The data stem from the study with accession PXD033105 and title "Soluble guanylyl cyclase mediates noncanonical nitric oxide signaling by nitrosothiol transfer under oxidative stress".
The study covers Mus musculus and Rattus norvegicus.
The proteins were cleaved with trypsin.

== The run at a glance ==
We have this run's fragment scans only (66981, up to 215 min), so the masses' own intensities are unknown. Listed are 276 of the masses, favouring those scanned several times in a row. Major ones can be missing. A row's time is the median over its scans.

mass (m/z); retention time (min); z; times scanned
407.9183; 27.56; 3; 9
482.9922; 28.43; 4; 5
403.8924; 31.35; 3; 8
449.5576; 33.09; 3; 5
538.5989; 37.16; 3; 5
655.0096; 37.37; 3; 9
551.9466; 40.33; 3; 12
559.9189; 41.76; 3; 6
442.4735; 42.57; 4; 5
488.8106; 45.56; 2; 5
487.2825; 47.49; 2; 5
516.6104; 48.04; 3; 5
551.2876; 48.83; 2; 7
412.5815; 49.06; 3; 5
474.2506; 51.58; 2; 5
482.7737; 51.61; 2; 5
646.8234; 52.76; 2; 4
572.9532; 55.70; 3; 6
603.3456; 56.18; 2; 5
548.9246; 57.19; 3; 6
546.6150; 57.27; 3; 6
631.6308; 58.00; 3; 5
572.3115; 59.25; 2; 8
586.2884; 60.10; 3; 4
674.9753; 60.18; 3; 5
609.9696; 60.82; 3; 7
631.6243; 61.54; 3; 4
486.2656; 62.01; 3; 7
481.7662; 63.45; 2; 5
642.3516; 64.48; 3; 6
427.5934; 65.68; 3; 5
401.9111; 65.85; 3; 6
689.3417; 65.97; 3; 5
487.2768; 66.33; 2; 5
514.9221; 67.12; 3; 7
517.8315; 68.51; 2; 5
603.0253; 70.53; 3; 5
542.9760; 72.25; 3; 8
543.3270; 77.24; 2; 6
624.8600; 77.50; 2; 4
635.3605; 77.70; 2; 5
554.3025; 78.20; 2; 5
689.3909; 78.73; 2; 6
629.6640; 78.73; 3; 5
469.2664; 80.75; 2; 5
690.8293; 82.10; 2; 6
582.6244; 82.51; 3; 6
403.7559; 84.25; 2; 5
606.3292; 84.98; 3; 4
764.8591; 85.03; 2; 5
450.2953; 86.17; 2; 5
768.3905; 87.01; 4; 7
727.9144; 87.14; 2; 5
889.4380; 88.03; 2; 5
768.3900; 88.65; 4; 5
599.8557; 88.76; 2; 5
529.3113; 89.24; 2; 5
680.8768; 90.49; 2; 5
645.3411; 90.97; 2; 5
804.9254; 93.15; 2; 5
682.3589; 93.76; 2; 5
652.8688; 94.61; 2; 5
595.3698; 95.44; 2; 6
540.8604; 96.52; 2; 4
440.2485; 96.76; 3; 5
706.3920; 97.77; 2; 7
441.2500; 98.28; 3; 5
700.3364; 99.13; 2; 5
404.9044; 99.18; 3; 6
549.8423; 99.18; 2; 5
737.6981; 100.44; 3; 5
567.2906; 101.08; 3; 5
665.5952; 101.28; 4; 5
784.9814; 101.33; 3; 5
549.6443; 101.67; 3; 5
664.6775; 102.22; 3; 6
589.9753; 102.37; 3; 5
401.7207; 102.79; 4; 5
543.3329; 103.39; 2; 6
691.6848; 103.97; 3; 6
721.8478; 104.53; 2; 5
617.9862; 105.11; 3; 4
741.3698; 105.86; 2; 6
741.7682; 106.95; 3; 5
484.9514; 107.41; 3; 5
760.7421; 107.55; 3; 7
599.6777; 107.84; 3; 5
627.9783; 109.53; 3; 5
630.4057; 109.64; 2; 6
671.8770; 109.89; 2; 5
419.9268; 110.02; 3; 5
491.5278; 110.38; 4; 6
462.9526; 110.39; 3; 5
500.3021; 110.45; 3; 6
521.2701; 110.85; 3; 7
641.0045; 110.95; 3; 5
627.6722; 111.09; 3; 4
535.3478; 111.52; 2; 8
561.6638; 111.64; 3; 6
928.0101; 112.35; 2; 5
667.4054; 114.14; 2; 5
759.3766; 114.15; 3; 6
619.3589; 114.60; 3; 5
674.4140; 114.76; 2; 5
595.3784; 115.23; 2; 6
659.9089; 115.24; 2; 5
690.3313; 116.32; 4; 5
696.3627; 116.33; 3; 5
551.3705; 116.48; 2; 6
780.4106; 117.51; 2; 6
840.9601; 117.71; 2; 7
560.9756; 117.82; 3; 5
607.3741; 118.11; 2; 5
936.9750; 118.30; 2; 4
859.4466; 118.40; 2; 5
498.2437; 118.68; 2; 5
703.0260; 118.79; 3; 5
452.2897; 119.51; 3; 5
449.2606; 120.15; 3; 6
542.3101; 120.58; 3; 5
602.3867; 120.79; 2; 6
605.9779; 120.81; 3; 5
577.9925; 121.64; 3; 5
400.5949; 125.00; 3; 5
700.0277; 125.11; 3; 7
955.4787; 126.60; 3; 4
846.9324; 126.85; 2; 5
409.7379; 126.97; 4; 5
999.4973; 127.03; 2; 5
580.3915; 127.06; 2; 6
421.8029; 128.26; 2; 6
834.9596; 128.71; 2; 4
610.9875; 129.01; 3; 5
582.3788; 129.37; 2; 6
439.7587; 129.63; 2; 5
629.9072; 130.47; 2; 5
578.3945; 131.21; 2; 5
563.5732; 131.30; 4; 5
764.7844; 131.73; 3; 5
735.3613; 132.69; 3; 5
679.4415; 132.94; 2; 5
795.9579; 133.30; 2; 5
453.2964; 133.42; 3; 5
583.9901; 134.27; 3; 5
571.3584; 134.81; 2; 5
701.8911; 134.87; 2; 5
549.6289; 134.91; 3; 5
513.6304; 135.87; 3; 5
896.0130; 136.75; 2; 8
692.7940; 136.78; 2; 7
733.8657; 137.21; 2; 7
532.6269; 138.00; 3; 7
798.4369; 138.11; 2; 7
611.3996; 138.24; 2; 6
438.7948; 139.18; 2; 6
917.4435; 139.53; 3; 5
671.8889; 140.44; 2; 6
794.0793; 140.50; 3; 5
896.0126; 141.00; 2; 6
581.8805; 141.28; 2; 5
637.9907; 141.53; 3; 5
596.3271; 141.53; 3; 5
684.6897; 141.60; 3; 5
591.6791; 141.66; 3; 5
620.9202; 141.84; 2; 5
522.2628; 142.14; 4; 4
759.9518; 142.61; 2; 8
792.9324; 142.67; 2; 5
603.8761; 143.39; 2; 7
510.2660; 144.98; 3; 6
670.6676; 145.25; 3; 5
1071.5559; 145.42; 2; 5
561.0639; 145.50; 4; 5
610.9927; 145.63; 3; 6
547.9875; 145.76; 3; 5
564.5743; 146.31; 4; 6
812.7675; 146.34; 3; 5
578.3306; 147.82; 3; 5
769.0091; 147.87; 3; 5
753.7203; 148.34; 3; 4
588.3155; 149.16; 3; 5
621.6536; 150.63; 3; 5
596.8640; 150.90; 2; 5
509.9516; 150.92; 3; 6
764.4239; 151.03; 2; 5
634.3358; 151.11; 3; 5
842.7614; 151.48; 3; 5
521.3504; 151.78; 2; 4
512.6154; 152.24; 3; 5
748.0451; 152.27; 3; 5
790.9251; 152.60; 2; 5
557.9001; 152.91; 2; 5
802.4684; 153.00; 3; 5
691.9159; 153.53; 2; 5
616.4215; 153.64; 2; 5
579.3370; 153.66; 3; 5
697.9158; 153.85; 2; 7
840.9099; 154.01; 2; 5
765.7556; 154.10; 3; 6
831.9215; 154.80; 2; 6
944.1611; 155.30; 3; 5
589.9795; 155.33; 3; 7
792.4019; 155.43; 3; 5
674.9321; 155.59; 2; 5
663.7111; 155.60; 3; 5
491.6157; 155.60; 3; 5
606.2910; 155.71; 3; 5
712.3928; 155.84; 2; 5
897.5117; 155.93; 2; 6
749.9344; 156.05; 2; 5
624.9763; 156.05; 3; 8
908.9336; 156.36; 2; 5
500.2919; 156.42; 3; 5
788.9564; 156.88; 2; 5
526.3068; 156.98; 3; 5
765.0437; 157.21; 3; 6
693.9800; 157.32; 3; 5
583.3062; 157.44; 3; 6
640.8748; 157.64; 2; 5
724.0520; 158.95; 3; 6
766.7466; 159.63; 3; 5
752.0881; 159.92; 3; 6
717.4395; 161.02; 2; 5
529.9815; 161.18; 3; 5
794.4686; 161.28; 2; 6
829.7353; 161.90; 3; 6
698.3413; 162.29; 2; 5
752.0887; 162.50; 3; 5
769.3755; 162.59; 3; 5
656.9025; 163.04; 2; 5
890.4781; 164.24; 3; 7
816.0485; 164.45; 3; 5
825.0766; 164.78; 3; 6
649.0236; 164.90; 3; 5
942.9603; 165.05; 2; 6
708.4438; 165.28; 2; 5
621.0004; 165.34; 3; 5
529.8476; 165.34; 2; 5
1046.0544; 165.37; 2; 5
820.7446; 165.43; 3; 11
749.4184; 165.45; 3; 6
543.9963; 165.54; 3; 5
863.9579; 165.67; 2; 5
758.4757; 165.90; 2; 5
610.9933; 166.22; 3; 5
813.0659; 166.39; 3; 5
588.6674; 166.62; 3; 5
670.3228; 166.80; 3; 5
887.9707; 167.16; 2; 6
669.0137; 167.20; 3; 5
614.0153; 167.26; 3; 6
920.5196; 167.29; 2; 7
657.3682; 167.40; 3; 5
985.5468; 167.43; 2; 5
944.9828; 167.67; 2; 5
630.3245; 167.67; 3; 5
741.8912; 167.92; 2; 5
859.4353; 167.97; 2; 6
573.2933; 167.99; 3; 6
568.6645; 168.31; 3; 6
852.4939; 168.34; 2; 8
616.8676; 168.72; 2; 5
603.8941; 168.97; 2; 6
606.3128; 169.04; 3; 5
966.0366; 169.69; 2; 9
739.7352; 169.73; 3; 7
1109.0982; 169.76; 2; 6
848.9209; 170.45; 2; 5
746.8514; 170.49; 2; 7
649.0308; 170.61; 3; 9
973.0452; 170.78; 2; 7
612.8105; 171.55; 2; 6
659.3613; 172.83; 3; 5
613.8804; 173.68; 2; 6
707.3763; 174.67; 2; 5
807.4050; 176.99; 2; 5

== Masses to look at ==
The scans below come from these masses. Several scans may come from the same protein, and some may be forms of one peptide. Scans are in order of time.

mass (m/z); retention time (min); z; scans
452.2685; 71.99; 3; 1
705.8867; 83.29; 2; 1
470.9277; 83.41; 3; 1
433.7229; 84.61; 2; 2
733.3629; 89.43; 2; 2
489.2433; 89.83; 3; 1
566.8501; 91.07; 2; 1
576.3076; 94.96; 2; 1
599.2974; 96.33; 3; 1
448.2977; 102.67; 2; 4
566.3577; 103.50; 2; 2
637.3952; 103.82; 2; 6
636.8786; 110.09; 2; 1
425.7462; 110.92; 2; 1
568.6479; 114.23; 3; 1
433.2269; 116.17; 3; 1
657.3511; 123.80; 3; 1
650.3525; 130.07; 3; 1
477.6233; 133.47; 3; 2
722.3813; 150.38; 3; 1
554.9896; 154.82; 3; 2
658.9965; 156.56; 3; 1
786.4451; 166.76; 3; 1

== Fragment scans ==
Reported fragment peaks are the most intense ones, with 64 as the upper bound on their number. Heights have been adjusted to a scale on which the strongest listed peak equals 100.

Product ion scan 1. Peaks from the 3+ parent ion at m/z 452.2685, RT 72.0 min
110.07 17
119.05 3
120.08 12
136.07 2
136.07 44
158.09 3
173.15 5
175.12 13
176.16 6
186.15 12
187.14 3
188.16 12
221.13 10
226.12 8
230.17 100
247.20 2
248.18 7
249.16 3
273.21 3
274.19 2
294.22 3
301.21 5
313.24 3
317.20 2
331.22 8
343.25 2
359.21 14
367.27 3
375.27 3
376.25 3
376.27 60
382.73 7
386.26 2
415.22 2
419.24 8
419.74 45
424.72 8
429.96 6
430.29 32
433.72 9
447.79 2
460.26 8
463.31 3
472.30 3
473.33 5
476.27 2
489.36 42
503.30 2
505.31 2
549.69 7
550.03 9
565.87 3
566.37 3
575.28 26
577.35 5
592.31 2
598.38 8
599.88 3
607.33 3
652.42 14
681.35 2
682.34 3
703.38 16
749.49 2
Sequence: none found

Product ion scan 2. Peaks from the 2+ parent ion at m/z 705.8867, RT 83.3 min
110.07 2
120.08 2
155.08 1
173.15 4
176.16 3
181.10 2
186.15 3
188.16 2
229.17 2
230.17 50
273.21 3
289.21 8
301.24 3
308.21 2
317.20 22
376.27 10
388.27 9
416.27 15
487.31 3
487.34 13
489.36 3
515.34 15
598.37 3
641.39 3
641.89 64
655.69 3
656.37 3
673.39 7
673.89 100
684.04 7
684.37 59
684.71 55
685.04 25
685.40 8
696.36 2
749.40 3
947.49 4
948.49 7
Sequence: (+229.16)-SVVM(+15.99)PM(+15.99)EK(+229.16), probability 0.99
From: Rab GTPase-binding effector protein 1 (Rabep1, O35550, Rattus norvegicus)
Fragment matches:
110.07 2 n/a
120.08 2 n/a
155.08 1 n/a
173.15 4 n/a
176.16 3 n/a
181.10 2 n/a
186.15 3 n/a
188.16 2 n/a
229.17 2 n/a
230.17 50 intact tag
273.21 3 n/a
289.21 8 a1
301.24 3 n/a
308.21 2 n/a
317.20 22 b1
376.27 10 y1
388.27 9 a2
416.27 15 b2
487.31 3 y2-H2O
487.34 13 a3
489.36 3 n/a
515.34 15 b3
598.37 3 b4-CH4SO
641.39 3 n/a
641.89 64 n/a
655.69 3 n/a
656.37 3 n/a
673.39 7 n/a
673.89 100 precursor-CH4SO++
684.04 7 n/a
684.37 59 n/a
684.71 55 n/a
685.04 25 n/a
685.40 8 y4-CH4SO
696.36 2 n/a
749.40 3 y4
947.49 4 n/a
948.49 7 n/a

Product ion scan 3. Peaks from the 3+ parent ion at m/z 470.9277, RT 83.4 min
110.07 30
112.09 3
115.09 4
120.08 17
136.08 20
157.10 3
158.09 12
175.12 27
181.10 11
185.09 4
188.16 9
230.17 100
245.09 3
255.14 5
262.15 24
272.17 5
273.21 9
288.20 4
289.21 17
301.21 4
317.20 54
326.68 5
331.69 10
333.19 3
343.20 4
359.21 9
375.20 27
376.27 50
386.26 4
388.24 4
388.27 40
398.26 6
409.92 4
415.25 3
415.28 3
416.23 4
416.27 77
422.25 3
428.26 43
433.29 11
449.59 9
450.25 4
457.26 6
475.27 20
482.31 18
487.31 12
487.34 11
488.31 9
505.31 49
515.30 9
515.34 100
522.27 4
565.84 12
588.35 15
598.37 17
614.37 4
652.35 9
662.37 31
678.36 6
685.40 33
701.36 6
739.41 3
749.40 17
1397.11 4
The same neutral mass as scan 2, at another charge and at about the same time. The peaks in common include scan 2's b1, b2, b3, y1 and y4.
Sequence: (+229.16)-SVVM(+15.99)PM(+15.99)EK(+229.16), probability 0.99
From: Rab GTPase-binding effector protein 1 (Rabep1, O35550, Rattus norvegicus)
Fragment matches:
110.07 30 n/a
112.09 3 n/a
115.09 4 n/a
120.08 17 n/a
136.08 20 n/a
157.10 3 n/a
158.09 12 n/a
175.12 27 n/a
181.10 11 n/a
185.09 4 n/a
188.16 9 n/a
230.17 100 intact tag
245.09 3 M(+15.99)P internal
255.14 5 n/a
262.15 24 n/a
272.17 5 n/a
273.21 9 n/a
288.20 4 n/a
289.21 17 a1
301.21 4 n/a
317.20 54 b1
326.68 5 y3++
331.69 10 n/a
333.19 3 n/a
343.20 4 y4-CH4SO++
359.21 9 n/a
375.20 27 y4++
376.27 50 y1
386.26 4 n/a
388.24 4 n/a
388.27 40 a2
398.26 6 b2-H2O
409.92 4 n/a
415.25 3 n/a
415.28 3 n/a
416.23 4 n/a
416.27 77 b2
422.25 3 n/a
428.26 43 n/a
433.29 11 n/a
449.59 9 precursor-CH4SO+++
450.25 4 n/a
457.26 6 n/a
475.27 20 n/a
482.31 18 n/a
487.31 12 y2-H2O
487.34 11 a3
488.31 9 n/a
505.31 49 y2
515.30 9 n/a
515.34 100 b3
522.27 4 n/a
565.84 12 n/a
588.35 15 y3-CH4SO
598.37 17 b4-CH4SO
614.37 4 n/a
652.35 9 y3
662.37 31 b4
678.36 6 n/a
685.40 33 y4-CH4SO
701.36 6 n/a
739.41 3 n/a
749.40 17 y4
1397.11 4 n/a

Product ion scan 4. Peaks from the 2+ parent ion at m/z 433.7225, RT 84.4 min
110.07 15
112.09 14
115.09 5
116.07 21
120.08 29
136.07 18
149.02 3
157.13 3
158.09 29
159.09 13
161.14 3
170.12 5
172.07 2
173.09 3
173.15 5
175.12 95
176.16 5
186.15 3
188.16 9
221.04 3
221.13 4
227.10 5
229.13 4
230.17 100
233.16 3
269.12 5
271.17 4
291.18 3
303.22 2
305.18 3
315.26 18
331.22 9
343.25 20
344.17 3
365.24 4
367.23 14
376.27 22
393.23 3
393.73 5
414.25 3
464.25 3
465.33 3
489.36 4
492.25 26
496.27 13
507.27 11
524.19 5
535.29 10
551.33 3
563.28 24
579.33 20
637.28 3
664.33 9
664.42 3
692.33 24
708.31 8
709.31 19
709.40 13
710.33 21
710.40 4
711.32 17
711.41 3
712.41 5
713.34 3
Sequence: not identified

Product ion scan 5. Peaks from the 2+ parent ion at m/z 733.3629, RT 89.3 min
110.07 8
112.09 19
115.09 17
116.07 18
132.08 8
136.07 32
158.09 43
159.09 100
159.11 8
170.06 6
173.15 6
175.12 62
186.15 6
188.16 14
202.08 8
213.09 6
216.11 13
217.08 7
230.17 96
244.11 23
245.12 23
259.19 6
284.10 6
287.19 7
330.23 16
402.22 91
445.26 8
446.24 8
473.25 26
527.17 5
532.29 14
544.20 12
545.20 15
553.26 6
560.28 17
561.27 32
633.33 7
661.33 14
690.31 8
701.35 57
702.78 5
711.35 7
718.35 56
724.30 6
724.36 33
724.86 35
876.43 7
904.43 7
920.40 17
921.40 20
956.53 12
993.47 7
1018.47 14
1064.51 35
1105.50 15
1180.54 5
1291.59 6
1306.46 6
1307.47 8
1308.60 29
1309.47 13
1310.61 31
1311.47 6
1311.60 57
Sequence: (+229.16)-GDASTGWNSVSR, probability 0.99
From: Collagen triple helix repeat-containing protein 1 (Cthrc1, Q8CG08, Rattus norvegicus)
Fragment matches:
110.07 8 n/a
112.09 19 imm. R-NH3
115.09 17 n/a
116.07 18 n/a
132.08 8 n/a
136.07 32 n/a
158.09 43 y1-NH3
159.09 100 imm. W
159.11 8 n/a
170.06 6 n/a
173.15 6 n/a
175.12 62 y1
186.15 6 n/a
188.16 14 n/a
202.08 8 NS internal
213.09 6 n/a
216.11 13 GW-CO internal
217.08 7 n/a
230.17 96 intact tag
244.11 23 GW internal
245.12 23 y2-NH3
259.19 6 a1
284.10 6 n/a
287.19 7 b1
330.23 16 n/a
402.22 91 b2
445.26 8 a3
446.24 8 n/a
473.25 26 b3
527.17 5 n/a
532.29 14 a4
544.20 12 n/a
545.20 15 n/a
553.26 6 n/a
560.28 17 b4
561.27 32 n/a
633.33 7 a5
661.33 14 b5
690.31 8 n/a
701.35 57 n/a
702.78 5 n/a
711.35 7 n/a
718.35 56 b6
724.30 6 n/a
724.36 33 precursor-H2O++
724.86 35 precursor-NH3++
876.43 7 a7
904.43 7 b7
920.40 17 n/a
921.40 20 n/a
956.53 12 n/a
993.47 7 y9
1018.47 14 b8
1064.51 35 y10
1105.50 15 b9
1180.54 5 n/a
1291.59 6 b11
1306.46 6 n/a
1307.47 8 n/a
1308.60 29 n/a
1309.47 13 n/a
1310.61 31 n/a
1311.47 6 n/a
1311.60 57 n/a

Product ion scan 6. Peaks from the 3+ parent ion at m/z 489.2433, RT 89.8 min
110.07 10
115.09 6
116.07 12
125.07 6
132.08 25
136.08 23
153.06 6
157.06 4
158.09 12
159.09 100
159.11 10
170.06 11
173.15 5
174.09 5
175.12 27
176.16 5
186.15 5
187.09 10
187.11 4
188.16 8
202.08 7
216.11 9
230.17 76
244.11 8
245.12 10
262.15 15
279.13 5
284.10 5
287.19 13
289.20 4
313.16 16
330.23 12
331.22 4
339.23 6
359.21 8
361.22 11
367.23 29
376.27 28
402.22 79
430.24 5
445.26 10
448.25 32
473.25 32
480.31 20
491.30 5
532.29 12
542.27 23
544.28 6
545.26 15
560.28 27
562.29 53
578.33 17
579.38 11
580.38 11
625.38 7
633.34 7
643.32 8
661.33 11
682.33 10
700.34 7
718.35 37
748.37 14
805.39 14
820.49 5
The same neutral mass as scan 5, at another charge. Shared peaks include scan 5's b1, b2, b3, b4, b5, b6 and y1.
Sequence: (+229.16)-GDASTGWNSVSR, probability 0.99
From: Collagen triple helix repeat-containing protein 1 (Cthrc1, Q8CG08, Rattus norvegicus)
Fragment matches:
110.07 10 n/a
115.09 6 n/a
116.07 12 n/a
125.07 6 n/a
132.08 25 n/a
136.08 23 n/a
153.06 6 n/a
157.06 4 n/a
158.09 12 y1-NH3
159.09 100 imm. W
159.11 10 SV-CO internal
170.06 11 n/a
173.15 5 n/a
174.09 5 NS-CO internal
175.12 27 y1
176.16 5 n/a
186.15 5 n/a
187.09 10 n/a
187.11 4 SV internal
188.16 8 n/a
202.08 7 NS internal
216.11 9 GW-CO internal
230.17 76 intact tag
244.11 8 GW internal
245.12 10 y2-NH3
262.15 15 y2
279.13 5 n/a
284.10 5 n/a
287.19 13 b1
289.20 4 n/a
313.16 16 n/a
330.23 12 n/a
331.22 4 n/a
339.23 6 n/a
359.21 8 n/a
361.22 11 y3
367.23 29 n/a
376.27 28 n/a
402.22 79 b2
430.24 5 n/a
445.26 10 a3
448.25 32 y4
473.25 32 b3
480.31 20 n/a
491.30 5 n/a
532.29 12 a4
542.27 23 b4-H2O
544.28 6 y5-H2O
545.26 15 y5-NH3
560.28 27 b4
562.29 53 y5
578.33 17 n/a
579.38 11 n/a
580.38 11 n/a
625.38 7 n/a
633.34 7 a5
643.32 8 b5-H2O
661.33 11 b5
682.33 10 n/a
700.34 7 b6-H2O
718.35 37 b6
748.37 14 y6
805.39 14 y7
820.49 5 n/a

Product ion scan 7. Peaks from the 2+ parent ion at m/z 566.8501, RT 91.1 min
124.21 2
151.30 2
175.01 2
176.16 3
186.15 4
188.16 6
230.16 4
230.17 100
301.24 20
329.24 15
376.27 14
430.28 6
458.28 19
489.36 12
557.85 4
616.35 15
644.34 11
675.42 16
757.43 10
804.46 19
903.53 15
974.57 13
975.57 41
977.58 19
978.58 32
Sequence: no peptide assigned

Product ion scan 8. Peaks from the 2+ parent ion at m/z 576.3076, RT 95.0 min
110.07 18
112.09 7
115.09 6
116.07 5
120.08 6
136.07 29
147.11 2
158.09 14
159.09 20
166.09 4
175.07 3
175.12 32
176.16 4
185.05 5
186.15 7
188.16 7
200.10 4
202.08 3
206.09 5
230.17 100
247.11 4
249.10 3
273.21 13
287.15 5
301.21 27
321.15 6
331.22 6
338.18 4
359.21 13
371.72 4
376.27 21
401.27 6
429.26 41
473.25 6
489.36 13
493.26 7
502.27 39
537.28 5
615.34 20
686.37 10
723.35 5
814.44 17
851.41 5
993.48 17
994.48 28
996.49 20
Sequence: (+229.16)-AQWAQYR, probability 0.99
From: Rab GTPase-binding effector protein 1 (Rabep1, O35550, Rattus norvegicus)
Fragment matches:
110.07 18 n/a
112.09 7 imm. R-NH3
115.09 6 n/a
116.07 5 n/a
120.08 6 n/a
136.07 29 imm. Y
147.11 2 n/a
158.09 14 y1-NH3
159.09 20 imm. W
166.09 4 n/a
175.07 3 n/a
175.12 32 y1
176.16 4 n/a
185.05 5 n/a
186.15 7 n/a
188.16 7 n/a
200.10 4 AQ internal
202.08 3 n/a
206.09 5 n/a
230.17 100 intact tag
247.11 4 n/a
249.10 3 n/a
273.21 13 a1
287.15 5 n/a
301.21 27 b1
321.15 6 y2-NH3
331.22 6 n/a
338.18 4 y2
359.21 13 n/a
371.72 4 n/a
376.27 21 n/a
401.27 6 a2
429.26 41 b2
473.25 6 n/a
489.36 13 n/a
493.26 7 n/a
502.27 39 n/a
537.28 5 y4
615.34 20 b3
686.37 10 b4
723.35 5 y5
814.44 17 b5
851.41 5 y6
993.48 17 n/a
994.48 28 n/a
996.49 20 n/a

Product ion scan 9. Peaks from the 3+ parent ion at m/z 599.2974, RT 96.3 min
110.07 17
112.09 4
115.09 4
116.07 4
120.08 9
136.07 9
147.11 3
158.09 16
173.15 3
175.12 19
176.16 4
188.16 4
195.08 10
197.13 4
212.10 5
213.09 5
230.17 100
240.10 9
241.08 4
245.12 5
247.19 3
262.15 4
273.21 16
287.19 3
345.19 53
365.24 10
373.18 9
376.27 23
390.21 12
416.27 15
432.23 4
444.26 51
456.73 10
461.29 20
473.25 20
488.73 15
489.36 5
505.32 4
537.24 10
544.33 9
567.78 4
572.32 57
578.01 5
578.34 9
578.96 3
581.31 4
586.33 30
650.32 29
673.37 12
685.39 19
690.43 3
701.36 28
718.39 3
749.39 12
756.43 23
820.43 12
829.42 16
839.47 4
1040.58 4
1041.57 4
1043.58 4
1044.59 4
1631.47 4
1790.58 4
Sequence: (+229.16)-DVQEQM(+15.99)AVLM(+15.99)QSR, probability 0.99
From: Rab GTPase-binding effector protein 1 (Rabep1, O35550, Rattus norvegicus)
Fragment matches:
110.07 17 n/a
112.09 4 imm. R-NH3
115.09 4 n/a
116.07 4 n/a
120.08 9 n/a
136.07 9 n/a
147.11 3 n/a
158.09 16 y1-NH3
173.15 3 n/a
175.12 19 y1
176.16 4 n/a
188.16 4 n/a
195.08 10 n/a
197.13 4 n/a
212.10 5 n/a
213.09 5 n/a
230.17 100 intact tag
240.10 9 n/a
241.08 4 n/a
245.12 5 y2-NH3
247.19 3 n/a
262.15 4 y2
273.21 16 n/a
287.19 3 n/a
345.19 53 b1
365.24 10 n/a
373.18 9 y3-NH3
376.27 23 n/a
390.21 12 y3
416.27 15 a2
432.23 4 n/a
444.26 51 b2
456.73 10 n/a
461.29 20 n/a
473.25 20 y4-CH4SO
488.73 15 n/a
489.36 5 n/a
505.32 4 n/a
537.24 10 y4
544.33 9 a3
567.78 4 n/a
572.32 57 b3
578.01 5 n/a
578.34 9 n/a
578.96 3 n/a
581.31 4 n/a
586.33 30 y5-CH4SO
650.32 29 y5
673.37 12 a4
685.39 19 y6-CH4SO
690.43 3 n/a
701.36 28 b4
718.39 3 n/a
749.39 12 y6
756.43 23 y7-CH4SO
820.43 12 y7
829.42 16 b5
839.47 4 n/a
1040.58 4 n/a
1041.57 4 n/a
1043.58 4 n/a
1044.59 4 n/a
1631.47 4 n/a
1790.58 4 n/a

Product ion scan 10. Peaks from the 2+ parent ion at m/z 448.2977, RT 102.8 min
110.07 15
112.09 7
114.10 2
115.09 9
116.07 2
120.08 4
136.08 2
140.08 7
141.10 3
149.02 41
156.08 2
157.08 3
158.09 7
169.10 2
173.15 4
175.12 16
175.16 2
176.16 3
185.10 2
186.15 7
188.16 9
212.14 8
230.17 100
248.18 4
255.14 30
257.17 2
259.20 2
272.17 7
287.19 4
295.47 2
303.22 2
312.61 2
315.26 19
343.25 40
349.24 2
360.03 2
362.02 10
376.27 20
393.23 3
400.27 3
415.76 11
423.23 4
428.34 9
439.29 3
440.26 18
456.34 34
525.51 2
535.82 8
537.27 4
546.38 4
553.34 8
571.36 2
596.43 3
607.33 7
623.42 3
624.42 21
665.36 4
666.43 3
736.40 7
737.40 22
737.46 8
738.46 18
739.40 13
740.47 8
Sequence: unidentified

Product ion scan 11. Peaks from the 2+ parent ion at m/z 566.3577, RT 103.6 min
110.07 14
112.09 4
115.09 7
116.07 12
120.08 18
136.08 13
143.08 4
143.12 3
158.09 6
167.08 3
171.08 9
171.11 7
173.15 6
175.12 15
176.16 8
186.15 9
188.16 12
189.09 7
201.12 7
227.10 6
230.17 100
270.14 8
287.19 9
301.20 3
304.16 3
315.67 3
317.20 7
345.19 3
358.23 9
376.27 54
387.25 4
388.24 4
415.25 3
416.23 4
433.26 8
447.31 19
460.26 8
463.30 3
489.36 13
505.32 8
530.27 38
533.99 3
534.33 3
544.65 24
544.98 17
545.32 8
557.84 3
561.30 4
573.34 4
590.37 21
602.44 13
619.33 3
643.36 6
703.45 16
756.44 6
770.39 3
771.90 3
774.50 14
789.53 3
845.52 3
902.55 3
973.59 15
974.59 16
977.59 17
Sequence: (+229.16)-GGADLLK(+229.16), probability 0.85; or (+229.16)-GAGDLLK(+229.16), probability 0.05
These differ by one swap of neighbours.
From: Upstream binding protein 1 (Predicted), isoform CRA_b (Ubp1_predicted, A6I3M8, Rattus norvegicus)
Fragment matches, assuming the first:
110.07 14 n/a
112.09 4 n/a
115.09 7 n/a
116.07 12 n/a
120.08 18 n/a
136.08 13 n/a
143.08 4 n/a
143.12 3 n/a
158.09 6 n/a
167.08 3 n/a
171.08 9 n/a
171.11 7 n/a
173.15 6 n/a
175.12 15 n/a
176.16 8 n/a
186.15 9 n/a
188.16 12 n/a
189.09 7 n/a
201.12 7 n/a
227.10 6 n/a
230.17 100 intact tag
270.14 8 n/a
287.19 9 b1
301.20 3 n/a
304.16 3 n/a
315.67 3 n/a
317.20 7 n/a
345.19 3 n/a
358.23 9 n/a
376.27 54 y1
387.25 4 a3
388.24 4 n/a
415.25 3 b3
416.23 4 n/a
433.26 8 n/a
447.31 19 n/a
460.26 8 n/a
463.30 3 n/a
489.36 13 y2
505.32 8 n/a
530.27 38 b4
533.99 3 n/a
534.33 3 n/a
544.65 24 n/a
544.98 17 n/a
545.32 8 n/a
557.84 3 precursor-NH3++
561.30 4 n/a
573.34 4 n/a
590.37 21 n/a
602.44 13 y3
619.33 3 n/a
643.36 6 b5
703.45 16 n/a
756.44 6 b6
770.39 3 n/a
771.90 3 n/a
774.50 14 n/a
789.53 3 n/a
845.52 3 y6
902.55 3 n/a
973.59 15 n/a
974.59 16 n/a
977.59 17 n/a

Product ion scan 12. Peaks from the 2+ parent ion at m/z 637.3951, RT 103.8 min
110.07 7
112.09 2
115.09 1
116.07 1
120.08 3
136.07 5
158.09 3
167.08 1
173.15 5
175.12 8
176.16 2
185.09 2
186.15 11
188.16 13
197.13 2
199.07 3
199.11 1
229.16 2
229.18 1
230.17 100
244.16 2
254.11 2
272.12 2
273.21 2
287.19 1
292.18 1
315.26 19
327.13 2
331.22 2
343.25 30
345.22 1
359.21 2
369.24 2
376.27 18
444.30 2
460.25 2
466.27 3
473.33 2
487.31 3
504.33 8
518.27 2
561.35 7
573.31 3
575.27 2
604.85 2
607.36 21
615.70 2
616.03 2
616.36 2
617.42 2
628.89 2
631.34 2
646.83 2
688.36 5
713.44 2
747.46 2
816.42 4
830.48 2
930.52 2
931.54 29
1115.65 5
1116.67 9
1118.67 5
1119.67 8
Sequence: (+229.16)-LPSSVGQK(+229.16), probability 0.60
From: DNA methyltransferase 1-associated protein 1 (Dmap1, Q9JI44, Mus musculus), if the peptide is right
Fragment matches:
110.07 7 n/a
112.09 2 n/a
115.09 1 n/a
116.07 1 n/a
120.08 3 n/a
136.07 5 n/a
158.09 3 n/a
167.08 1 n/a
173.15 5 n/a
175.12 8 n/a
176.16 2 n/a
185.09 2 n/a
186.15 11 n/a
188.16 13 n/a
197.13 2 n/a
199.07 3 n/a
199.11 1 n/a
229.16 2 n/a
229.18 1 n/a
230.17 100 intact tag
244.16 2 n/a
254.11 2 PSS-H2O internal
272.12 2 PSS internal
273.21 2 n/a
287.19 1 n/a
292.18 1 n/a
315.26 19 a1
327.13 2 n/a
331.22 2 n/a
343.25 30 b1
345.22 1 n/a
359.21 2 n/a
369.24 2 n/a
376.27 18 y1
444.30 2 n/a
460.25 2 n/a
466.27 3 y7++
473.33 2 n/a
487.31 3 y2-NH3
504.33 8 y2
518.27 2 n/a
561.35 7 y3
573.31 3 n/a
575.27 2 n/a
604.85 2 n/a
607.36 21 n/a
615.70 2 n/a
616.03 2 n/a
616.36 2 n/a
617.42 2 n/a
628.89 2 precursor-NH3++
631.34 2 n/a
646.83 2 n/a
688.36 5 n/a
713.44 2 b5
747.46 2 y5
816.42 4 n/a
830.48 2 n/a
930.52 2 n/a
931.54 29 y7
1115.65 5 n/a
1116.67 9 n/a
1118.67 5 n/a
1119.67 8 n/a

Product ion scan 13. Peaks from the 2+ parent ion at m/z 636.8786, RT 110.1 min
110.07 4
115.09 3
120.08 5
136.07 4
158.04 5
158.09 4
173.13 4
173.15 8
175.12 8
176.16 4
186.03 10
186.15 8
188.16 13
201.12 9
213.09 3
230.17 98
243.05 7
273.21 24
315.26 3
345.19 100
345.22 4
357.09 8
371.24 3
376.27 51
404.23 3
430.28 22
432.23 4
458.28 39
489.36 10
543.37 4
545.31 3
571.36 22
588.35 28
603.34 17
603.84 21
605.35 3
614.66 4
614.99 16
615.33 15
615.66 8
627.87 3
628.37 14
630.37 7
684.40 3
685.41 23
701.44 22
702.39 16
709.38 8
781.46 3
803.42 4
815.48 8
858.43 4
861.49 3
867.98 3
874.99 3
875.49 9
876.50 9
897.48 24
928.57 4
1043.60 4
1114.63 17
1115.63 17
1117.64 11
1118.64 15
Sequence: (+229.16)-DIINPDK(+229.16), probability 0.98
From: DNA methyltransferase 1-associated protein 1 (Dmap1, Q9JI44, Mus musculus)
Fragment matches:
110.07 4 n/a
115.09 3 n/a
120.08 5 n/a
136.07 4 n/a
158.04 5 n/a
158.09 4 n/a
173.13 4 n/a
173.15 8 n/a
175.12 8 n/a
176.16 4 n/a
186.03 10 n/a
186.15 8 n/a
188.16 13 n/a
201.12 9 n/a
213.09 3 PD internal
230.17 98 intact tag
243.05 7 n/a
273.21 24 n/a
315.26 3 n/a
345.19 100 b1
345.22 4 n/a
357.09 8 n/a
371.24 3 n/a
376.27 51 y1
404.23 3 n/a
430.28 22 a2
432.23 4 n/a
458.28 39 b2
489.36 10 n/a
543.37 4 a3
545.31 3 n/a
571.36 22 b3
588.35 28 y3
603.34 17 n/a
603.84 21 n/a
605.35 3 n/a
614.66 4 n/a
614.99 16 n/a
615.33 15 n/a
615.66 8 n/a
627.87 3 precursor-H2O++
628.37 14 precursor-NH3++
630.37 7 n/a
684.40 3 n/a
685.41 23 b4
701.44 22 n/a
702.39 16 y4
709.38 8 n/a
781.46 3 n/a
803.42 4 n/a
815.48 8 y5
858.43 4 n/a
861.49 3 n/a
867.98 3 n/a
874.99 3 n/a
875.49 9 n/a
876.50 9 n/a
897.48 24 b6
928.57 4 y6
1043.60 4 n/a
1114.63 17 n/a
1115.63 17 n/a
1117.64 11 n/a
1118.64 15 n/a

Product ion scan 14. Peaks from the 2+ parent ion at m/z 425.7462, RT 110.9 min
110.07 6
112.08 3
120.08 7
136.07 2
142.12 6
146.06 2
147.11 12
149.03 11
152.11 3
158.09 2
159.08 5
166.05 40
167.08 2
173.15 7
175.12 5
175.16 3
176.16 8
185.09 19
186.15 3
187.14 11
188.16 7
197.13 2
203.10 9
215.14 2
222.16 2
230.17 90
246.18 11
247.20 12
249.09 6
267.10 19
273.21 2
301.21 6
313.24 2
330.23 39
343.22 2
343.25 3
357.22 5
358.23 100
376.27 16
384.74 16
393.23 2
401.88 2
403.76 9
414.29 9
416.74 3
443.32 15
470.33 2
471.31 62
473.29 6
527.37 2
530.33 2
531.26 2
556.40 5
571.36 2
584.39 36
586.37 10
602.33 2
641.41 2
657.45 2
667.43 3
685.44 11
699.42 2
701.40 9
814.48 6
Sequence: unknown

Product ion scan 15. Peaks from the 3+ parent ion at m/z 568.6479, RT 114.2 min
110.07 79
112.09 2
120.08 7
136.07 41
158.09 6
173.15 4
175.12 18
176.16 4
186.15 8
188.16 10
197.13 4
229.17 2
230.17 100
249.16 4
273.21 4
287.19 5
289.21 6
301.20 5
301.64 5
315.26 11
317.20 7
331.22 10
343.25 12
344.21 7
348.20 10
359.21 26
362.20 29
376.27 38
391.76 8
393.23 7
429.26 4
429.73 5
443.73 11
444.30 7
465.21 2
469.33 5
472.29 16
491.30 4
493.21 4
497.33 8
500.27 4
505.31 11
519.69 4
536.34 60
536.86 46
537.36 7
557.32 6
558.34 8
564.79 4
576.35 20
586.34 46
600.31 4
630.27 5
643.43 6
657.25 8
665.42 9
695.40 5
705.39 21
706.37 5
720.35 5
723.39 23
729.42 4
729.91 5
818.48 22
Sequence: (+229.16)-ELNHYLEAEK(+229.16), probability 0.99
From: Rab GTPase-binding effector protein 1 (Rabep1, O35550, Rattus norvegicus)
Fragment matches:
110.07 79 imm. H
112.09 2 n/a
120.08 7 n/a
136.07 41 imm. Y
158.09 6 n/a
173.15 4 n/a
175.12 18 n/a
176.16 4 n/a
186.15 8 n/a
188.16 10 n/a
197.13 4 n/a
229.17 2 n/a
230.17 100 intact tag
249.16 4 n/a
273.21 4 n/a
287.19 5 n/a
289.21 6 n/a
301.20 5 n/a
301.64 5 n/a
315.26 11 n/a
317.20 7 n/a
331.22 10 a1
343.25 12 n/a
344.21 7 n/a
348.20 10 n/a
359.21 26 b1
362.20 29 b4++
376.27 38 y1
391.76 8 n/a
393.23 7 n/a
429.26 4 n/a
429.73 5 n/a
443.73 11 b5++
444.30 7 a2
465.21 2 n/a
469.33 5 n/a
472.29 16 b2
491.30 4 n/a
493.21 4 n/a
497.33 8 n/a
500.27 4 b6++
505.31 11 y2
519.69 4 n/a
536.34 60 n/a
536.86 46 n/a
537.36 7 n/a
557.32 6 n/a
558.34 8 a3
564.79 4 b7++
576.35 20 y3
586.34 46 b3
600.31 4 b8++
630.27 5 n/a
643.43 6 n/a
657.25 8 n/a
665.42 9 n/a
695.40 5 a4
705.39 21 y4
706.37 5 b4-NH3
720.35 5 n/a
723.39 23 b4
729.42 4 n/a
729.91 5 n/a
818.48 22 y5

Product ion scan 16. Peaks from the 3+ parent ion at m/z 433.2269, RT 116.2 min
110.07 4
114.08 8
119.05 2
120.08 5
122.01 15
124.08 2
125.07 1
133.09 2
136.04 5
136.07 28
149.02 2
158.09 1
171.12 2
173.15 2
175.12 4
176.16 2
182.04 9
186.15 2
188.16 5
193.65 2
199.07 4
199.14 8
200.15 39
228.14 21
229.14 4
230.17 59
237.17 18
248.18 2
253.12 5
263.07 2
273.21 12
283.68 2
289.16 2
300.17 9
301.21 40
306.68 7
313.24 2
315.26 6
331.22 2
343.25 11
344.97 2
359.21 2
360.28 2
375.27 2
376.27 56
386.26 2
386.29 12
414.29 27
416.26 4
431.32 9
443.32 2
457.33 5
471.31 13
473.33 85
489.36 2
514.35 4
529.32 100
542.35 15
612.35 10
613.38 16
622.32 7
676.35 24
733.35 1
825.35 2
Sequence: (+229.16)-AIDM(+15.99)C(+45.99)PK(+229.16), probability 0.99
From: DnaJ homolog subfamily C member 7 (Dnajc7, A0A0G2K435, Rattus norvegicus)
Fragment matches:
110.07 4 n/a
114.08 8 n/a
119.05 2 n/a
120.08 5 n/a
122.01 15 n/a
124.08 2 n/a
125.07 1 n/a
133.09 2 n/a
136.04 5 n/a
136.07 28 n/a
149.02 2 n/a
158.09 1 n/a
171.12 2 n/a
173.15 2 n/a
175.12 4 n/a
176.16 2 n/a
182.04 9 n/a
186.15 2 n/a
188.16 5 n/a
193.65 2 n/a
199.07 4 n/a
199.14 8 n/a
200.15 39 n/a
228.14 21 n/a
229.14 4 n/a
230.17 59 intact tag
237.17 18 y2++
248.18 2 n/a
253.12 5 n/a
263.07 2 DM(+15.99) internal
273.21 12 a1
283.68 2 n/a
289.16 2 n/a
300.17 9 n/a
301.21 40 b1
306.68 7 n/a
313.24 2 n/a
315.26 6 n/a
331.22 2 n/a
343.25 11 n/a
344.97 2 n/a
359.21 2 n/a
360.28 2 n/a
375.27 2 n/a
376.27 56 y1
386.26 2 n/a
386.29 12 a2
414.29 27 b2
416.26 4 n/a
431.32 9 n/a
443.32 2 n/a
457.33 5 n/a
471.31 13 n/a
473.33 85 y2
489.36 2 n/a
514.35 4 n/a
529.32 100 b3
542.35 15 n/a
612.35 10 b4-CH4SO
613.38 16 n/a
622.32 7 y3
676.35 24 b4
733.35 1 n/a
825.35 2 b5

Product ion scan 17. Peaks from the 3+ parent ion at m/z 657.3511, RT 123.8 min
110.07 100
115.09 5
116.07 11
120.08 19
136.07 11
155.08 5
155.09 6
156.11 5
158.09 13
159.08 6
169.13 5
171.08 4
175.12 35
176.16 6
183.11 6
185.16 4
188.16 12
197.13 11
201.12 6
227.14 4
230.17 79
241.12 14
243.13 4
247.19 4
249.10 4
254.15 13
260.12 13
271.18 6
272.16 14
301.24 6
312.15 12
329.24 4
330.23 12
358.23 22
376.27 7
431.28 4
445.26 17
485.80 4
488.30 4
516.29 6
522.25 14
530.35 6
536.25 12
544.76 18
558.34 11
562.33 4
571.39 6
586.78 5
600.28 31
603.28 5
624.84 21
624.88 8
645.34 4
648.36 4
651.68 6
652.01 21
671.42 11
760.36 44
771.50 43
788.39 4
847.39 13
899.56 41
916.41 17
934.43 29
Sequence: (+229.16)-QSAEDSSHQISALVLR, probability 0.99
From: Rab GTPase-binding effector protein 1 (Rabep1, O35550, Rattus norvegicus)
Fragment matches:
110.07 100 imm. H
115.09 5 n/a
116.07 11 n/a
120.08 19 n/a
136.07 11 n/a
155.08 5 n/a
155.09 6 n/a
156.11 5 n/a
158.09 13 y1-NH3
159.08 6 SA internal
169.13 5 n/a
171.08 4 n/a
175.12 35 y1
176.16 6 n/a
183.11 6 IS-H2O internal
185.16 4 n/a
188.16 12 n/a
197.13 11 n/a
201.12 6 IS internal
227.14 4 n/a
230.17 79 intact tag
241.12 14 n/a
243.13 4 n/a
247.19 4 n/a
249.10 4 n/a
254.15 13 ISA-H2O internal
260.12 13 n/a
271.18 6 y2-NH3
272.16 14 ISA internal
301.24 6 n/a
312.15 12 n/a
329.24 4 n/a
330.23 12 a1
358.23 22 b1
376.27 7 n/a
431.28 4 n/a
445.26 17 b2
485.80 4 n/a
488.30 4 a3
516.29 6 b3
522.25 14 n/a
530.35 6 n/a
536.25 12 b8++
544.76 18 n/a
558.34 11 n/a
562.33 4 y10++
571.39 6 y5
586.78 5 n/a
600.28 31 b9++
603.28 5 n/a
624.84 21 n/a
624.88 8 n/a
645.34 4 b4
648.36 4 n/a
651.68 6 precursor-NH3+++
652.01 21 n/a
671.42 11 n/a
760.36 44 b5
771.50 43 y7
788.39 4 n/a
847.39 13 b6
899.56 41 y8
916.41 17 b7-H2O
934.43 29 b7

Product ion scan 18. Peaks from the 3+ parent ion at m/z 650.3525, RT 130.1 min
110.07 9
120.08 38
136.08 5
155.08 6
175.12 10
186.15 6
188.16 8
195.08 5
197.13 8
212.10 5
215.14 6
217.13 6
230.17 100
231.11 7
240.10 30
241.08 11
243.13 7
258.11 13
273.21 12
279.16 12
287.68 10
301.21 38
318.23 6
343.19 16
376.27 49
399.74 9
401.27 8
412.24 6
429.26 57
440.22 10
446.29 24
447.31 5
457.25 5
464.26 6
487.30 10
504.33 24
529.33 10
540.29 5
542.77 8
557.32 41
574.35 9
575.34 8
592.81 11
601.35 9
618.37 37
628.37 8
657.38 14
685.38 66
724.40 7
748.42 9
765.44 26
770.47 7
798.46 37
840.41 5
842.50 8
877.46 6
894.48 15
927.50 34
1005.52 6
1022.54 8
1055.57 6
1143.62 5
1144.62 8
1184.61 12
Sequence: (+229.16)-AQQQLEQEFNQK(+229.16), probability 0.99
From: Rab GTPase-binding effector protein 1 (Rabep1, O35550, Rattus norvegicus)
Fragment matches:
110.07 9 n/a
120.08 38 imm. F
136.08 5 n/a
155.08 6 n/a
175.12 10 n/a
186.15 6 n/a
188.16 8 n/a
195.08 5 n/a
197.13 8 n/a
212.10 5 n/a
215.14 6 LE-CO internal
217.13 6 n/a
230.17 100 intact tag
231.11 7 n/a
240.10 30 EQ-H2O internal
241.08 11 n/a
243.13 7 LE internal
258.11 13 EQ internal
273.21 12 a1
279.16 12 n/a
287.68 10 n/a
301.21 38 b1
318.23 6 n/a
343.19 16 n/a
376.27 49 y1
399.74 9 n/a
401.27 8 a2
412.24 6 b2-NH3
429.26 57 b2
440.22 10 n/a
446.29 24 n/a
447.31 5 n/a
457.25 5 n/a
464.26 6 n/a
487.30 10 y2-NH3
504.33 24 y2
529.33 10 a3
540.29 5 b3-NH3
542.77 8 n/a
557.32 41 b3
574.35 9 n/a
575.34 8 n/a
592.81 11 n/a
601.35 9 y3-NH3
618.37 37 y3
628.37 8 n/a
657.38 14 a4
685.38 66 b4
724.40 7 n/a
748.42 9 y4-NH3
765.44 26 y4
770.47 7 a5
798.46 37 b5
840.41 5 n/a
842.50 8 n/a
877.46 6 y5-NH3
894.48 15 y5
927.50 34 b6
1005.52 6 y6-NH3
1022.54 8 y6
1055.57 6 b7
1143.62 5 n/a
1144.62 8 n/a
1184.61 12 b8

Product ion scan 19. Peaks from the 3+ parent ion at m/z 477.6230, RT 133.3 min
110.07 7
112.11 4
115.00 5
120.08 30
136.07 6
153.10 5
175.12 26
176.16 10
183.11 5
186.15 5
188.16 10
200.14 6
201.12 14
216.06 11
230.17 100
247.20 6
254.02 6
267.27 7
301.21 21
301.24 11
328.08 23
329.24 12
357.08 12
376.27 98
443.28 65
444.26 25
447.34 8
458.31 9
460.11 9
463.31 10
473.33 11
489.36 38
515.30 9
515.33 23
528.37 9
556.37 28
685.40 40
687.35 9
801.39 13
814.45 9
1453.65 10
Sequence: (+229.16)-VNLEEQLK(+229.16), probability 0.99
From: Rab GTPase-binding effector protein 1 (Rabep1, O35550, Rattus norvegicus)
Fragment matches:
110.07 7 n/a
112.11 4 n/a
115.00 5 n/a
120.08 30 n/a
136.07 6 n/a
153.10 5 n/a
175.12 26 n/a
176.16 10 n/a
183.11 5 n/a
186.15 5 n/a
188.16 10 n/a
200.14 6 n/a
201.12 14 n/a
216.06 11 n/a
230.17 100 intact tag
247.20 6 n/a
254.02 6 n/a
267.27 7 n/a
301.21 21 n/a
301.24 11 a1
328.08 23 n/a
329.24 12 b1
357.08 12 n/a
376.27 98 y1
443.28 65 b2
444.26 25 n/a
447.34 8 n/a
458.31 9 n/a
460.11 9 n/a
463.31 10 n/a
473.33 11 n/a
489.36 38 y2
515.30 9 n/a
515.33 23 n/a
528.37 9 a3
556.37 28 b3
685.40 40 b4
687.35 9 n/a
801.39 13 n/a
814.45 9 b5
1453.65 10 n/a

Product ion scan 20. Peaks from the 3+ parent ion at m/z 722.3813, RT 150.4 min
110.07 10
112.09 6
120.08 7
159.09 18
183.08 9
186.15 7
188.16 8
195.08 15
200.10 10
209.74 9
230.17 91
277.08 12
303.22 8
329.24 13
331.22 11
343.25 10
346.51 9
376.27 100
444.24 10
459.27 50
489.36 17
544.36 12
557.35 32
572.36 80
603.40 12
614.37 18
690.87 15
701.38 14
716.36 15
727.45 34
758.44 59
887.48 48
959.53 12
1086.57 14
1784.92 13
Sequence: (+229.16)-TQLWEAQAEM(+15.99)ENIK(+229.16), probability 0.99
From: Rab GTPase-binding effector protein 1 (Rabep1, O35550, Rattus norvegicus)
Fragment matches:
110.07 10 n/a
112.09 6 n/a
120.08 7 n/a
159.09 18 imm. W
183.08 9 n/a
186.15 7 n/a
188.16 8 n/a
195.08 15 n/a
200.10 10 AQ internal
209.74 9 n/a
230.17 91 intact tag
277.08 12 EM(+15.99) internal
303.22 8 a1
329.24 13 n/a
331.22 11 b1
343.25 10 n/a
346.51 9 n/a
376.27 100 y1
444.24 10 n/a
459.27 50 b2
489.36 17 y2
544.36 12 a3
557.35 32 n/a
572.36 80 b3
603.40 12 y3
614.37 18 n/a
690.87 15 n/a
701.38 14 n/a
716.36 15 n/a
727.45 34 n/a
758.44 59 b4
887.48 48 b5
959.53 12 n/a
1086.57 14 b7
1784.92 13 n/a

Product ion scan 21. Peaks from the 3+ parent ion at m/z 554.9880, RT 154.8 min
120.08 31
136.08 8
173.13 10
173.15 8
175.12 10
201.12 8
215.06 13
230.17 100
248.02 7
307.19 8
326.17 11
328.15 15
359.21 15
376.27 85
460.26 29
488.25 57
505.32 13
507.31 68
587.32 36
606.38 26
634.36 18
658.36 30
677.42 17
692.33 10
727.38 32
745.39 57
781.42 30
Sequence: (+229.16)-EEVASLQAVMK(+229.16), probability 0.99
From: Rab GTPase-binding effector protein 1 (Rabep1, O35550, Rattus norvegicus)
Fragment matches:
120.08 31 n/a
136.08 8 n/a
173.13 10 SL-CO internal
173.15 8 n/a
175.12 10 n/a
201.12 8 SL internal
215.06 13 n/a
230.17 100 intact tag
248.02 7 n/a
307.19 8 n/a
326.17 11 n/a
328.15 15 n/a
359.21 15 b1
376.27 85 y1
460.26 29 a2
488.25 57 b2
505.32 13 n/a
507.31 68 y2
587.32 36 b3
606.38 26 y3
634.36 18 n/a
658.36 30 b4
677.42 17 y4
692.33 10 n/a
727.38 32 b5-H2O
745.39 57 b5
781.42 30 n/a

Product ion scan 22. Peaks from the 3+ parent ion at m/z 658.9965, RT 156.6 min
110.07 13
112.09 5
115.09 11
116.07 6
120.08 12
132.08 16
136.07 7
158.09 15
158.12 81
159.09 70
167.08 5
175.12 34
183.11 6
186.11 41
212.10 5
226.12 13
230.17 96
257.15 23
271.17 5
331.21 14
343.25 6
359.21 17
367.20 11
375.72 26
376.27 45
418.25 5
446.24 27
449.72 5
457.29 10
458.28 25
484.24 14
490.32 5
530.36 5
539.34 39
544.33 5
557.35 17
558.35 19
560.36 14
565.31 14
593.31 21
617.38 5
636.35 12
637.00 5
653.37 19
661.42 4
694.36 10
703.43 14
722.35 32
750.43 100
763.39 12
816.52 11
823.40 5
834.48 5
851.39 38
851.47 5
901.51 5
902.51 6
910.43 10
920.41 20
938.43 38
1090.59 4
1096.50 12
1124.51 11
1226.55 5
Sequence: (+229.16)-ESFEESWTPNYK(+229.16), probability 0.99
From: Collagen triple helix repeat-containing protein 1 (Cthrc1, Q8CG08, Rattus norvegicus)
Fragment matches:
110.07 13 n/a
112.09 5 n/a
115.09 11 n/a
116.07 6 n/a
120.08 12 imm. F
132.08 16 n/a
136.07 7 imm. Y
158.09 15 n/a
158.12 81 n/a
159.09 70 imm. W
167.08 5 n/a
175.12 34 n/a
183.11 6 n/a
186.11 41 n/a
212.10 5 PN internal
226.12 13 n/a
230.17 96 intact tag
257.15 23 n/a
271.17 5 n/a
331.21 14 a1
343.25 6 n/a
359.21 17 b1
367.20 11 y4-NH3++
375.72 26 y4++
376.27 45 y1
418.25 5 a2
446.24 27 b2
449.72 5 n/a
457.29 10 n/a
458.28 25 n/a
484.24 14 n/a
490.32 5 n/a
530.36 5 n/a
539.34 39 y2
544.33 5 n/a
557.35 17 n/a
558.35 19 n/a
560.36 14 n/a
565.31 14 a3
593.31 21 b3
617.38 5 n/a
636.35 12 y3-NH3
637.00 5 n/a
653.37 19 y3
661.42 4 n/a
694.36 10 a4
703.43 14 n/a
722.35 32 b4
750.43 100 y4
763.39 12 n/a
816.52 11 n/a
823.40 5 a5
834.48 5 n/a
851.39 38 b5
851.47 5 y5
901.51 5 n/a
902.51 6 n/a
910.43 10 a6
920.41 20 b6-H2O
938.43 38 b6
1090.59 4 n/a
1096.50 12 a7
1124.51 11 b7
1226.55 5 n/a

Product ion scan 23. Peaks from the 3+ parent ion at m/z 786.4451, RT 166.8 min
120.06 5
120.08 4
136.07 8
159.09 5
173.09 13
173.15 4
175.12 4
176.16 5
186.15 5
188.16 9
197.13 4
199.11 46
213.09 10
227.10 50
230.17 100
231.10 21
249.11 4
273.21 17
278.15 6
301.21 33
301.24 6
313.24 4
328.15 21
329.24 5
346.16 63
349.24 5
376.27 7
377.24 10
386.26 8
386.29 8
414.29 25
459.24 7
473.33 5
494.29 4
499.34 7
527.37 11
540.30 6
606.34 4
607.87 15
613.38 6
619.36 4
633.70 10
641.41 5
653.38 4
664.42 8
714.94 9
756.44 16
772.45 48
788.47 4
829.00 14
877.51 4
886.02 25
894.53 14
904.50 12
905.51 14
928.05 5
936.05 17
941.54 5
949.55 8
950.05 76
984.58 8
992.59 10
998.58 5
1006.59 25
Sequence: (+229.16)-AILNDTK(+229.16)LTDINQLPET, probability 0.99
From: Rab GTPase-binding effector protein 1 (Rabep1, O35550, Rattus norvegicus)
Fragment matches:
120.06 5 y1
120.08 4 n/a
136.07 8 n/a
159.09 5 n/a
173.09 13 n/a
173.15 4 n/a
175.12 4 n/a
176.16 5 n/a
186.15 5 n/a
188.16 9 n/a
197.13 4 n/a
199.11 46 PE-CO internal
213.09 10 n/a
227.10 50 PE internal
230.17 100 intact tag
231.10 21 y2-H2O
249.11 4 y2
273.21 17 a1
278.15 6 n/a
301.21 33 b1
301.24 6 n/a
313.24 4 n/a
328.15 21 y3-H2O
329.24 5 n/a
346.16 63 y3
349.24 5 n/a
376.27 7 n/a
377.24 10 n/a
386.26 8 n/a
386.29 8 a2
414.29 25 b2
459.24 7 y4
473.33 5 n/a
494.29 4 n/a
499.34 7 n/a
527.37 11 b3
540.30 6 n/a
606.34 4 n/a
607.87 15 b7++
613.38 6 n/a
619.36 4 n/a
633.70 10 n/a
641.41 5 b4
653.38 4 n/a
664.42 8 b8++
714.94 9 b9++
756.44 16 b5
772.45 48 b10++
788.47 4 n/a
829.00 14 b11++
877.51 4 b12-NH3++
886.02 25 b12++
894.53 14 n/a
904.50 12 n/a
905.51 14 n/a
928.05 5 n/a
936.05 17 n/a
941.54 5 b13-NH3++
949.55 8 n/a
950.05 76 b13++
984.58 8 n/a
992.59 10 n/a
998.58 5 n/a
1006.59 25 b14++

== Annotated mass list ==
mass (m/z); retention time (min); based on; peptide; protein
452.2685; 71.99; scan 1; unassigned; -
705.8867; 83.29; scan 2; (+229.16)-SVVM(+15.99)PM(+15.99)EK(+229.16); Rabep1
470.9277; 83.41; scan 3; (+229.16)-SVVM(+15.99)PM(+15.99)EK(+229.16); Rabep1
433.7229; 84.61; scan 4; unassigned; -
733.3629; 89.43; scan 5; (+229.16)-GDASTGWNSVSR; Cthrc1
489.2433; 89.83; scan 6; (+229.16)-GDASTGWNSVSR; Cthrc1
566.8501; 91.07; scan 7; unassigned; -
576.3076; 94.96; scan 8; (+229.16)-AQWAQYR; Rabep1
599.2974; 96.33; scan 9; (+229.16)-DVQEQM(+15.99)AVLM(+15.99)QSR; Rabep1
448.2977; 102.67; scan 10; unassigned; -
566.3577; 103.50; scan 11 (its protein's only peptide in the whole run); (+229.16)-GGADLLK(+229.16); Upstream binding protein 1 (Predicted), isoform CRA_b (A6I3M8) (rests on one peptide)
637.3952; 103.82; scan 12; (+229.16)-LPSSVGQK(+229.16) (uncertain); Dmap1, if the peptide is right
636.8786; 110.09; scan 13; (+229.16)-DIINPDK(+229.16); Dmap1
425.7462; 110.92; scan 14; unassigned; -
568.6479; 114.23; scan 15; (+229.16)-ELNHYLEAEK(+229.16); Rabep1
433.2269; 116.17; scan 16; (+229.16)-AIDM(+15.99)C(+45.99)PK(+229.16); Dnajc7
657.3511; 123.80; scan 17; (+229.16)-QSAEDSSHQISALVLR; Rabep1
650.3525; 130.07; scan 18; (+229.16)-AQQQLEQEFNQK(+229.16); Rabep1
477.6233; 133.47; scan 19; (+229.16)-VNLEEQLK(+229.16); Rabep1
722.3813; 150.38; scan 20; (+229.16)-TQLWEAQAEM(+15.99)ENIK(+229.16); Rabep1
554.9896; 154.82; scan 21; (+229.16)-EEVASLQAVMK(+229.16); Rabep1
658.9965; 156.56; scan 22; (+229.16)-ESFEESWTPNYK(+229.16); Cthrc1
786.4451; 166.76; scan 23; (+229.16)-AILNDTK(+229.16)LTDINQLPET; Rabep1

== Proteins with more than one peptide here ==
- Scans 2, 3, 8, 9, 15, 17, 18, 19, 20, 21 and 23: 10 peptides of Rab GTPase-binding effector protein 1 (Rabep1, O35550, Rattus norvegicus). These scans cover residues 31-42, 76-89, 112-122, 141-147, 186-193, 219-228, 587-602, 623-635, 777-784 and 846-862 of its 862 residues.
- Scans 5, 6 and 22: 2 peptides of Collagen triple helix repeat-containing protein 1 (Cthrc1, Q8CG08, Rattus norvegicus). These scans cover residues 98-109 and 226-237 of its 245 residues.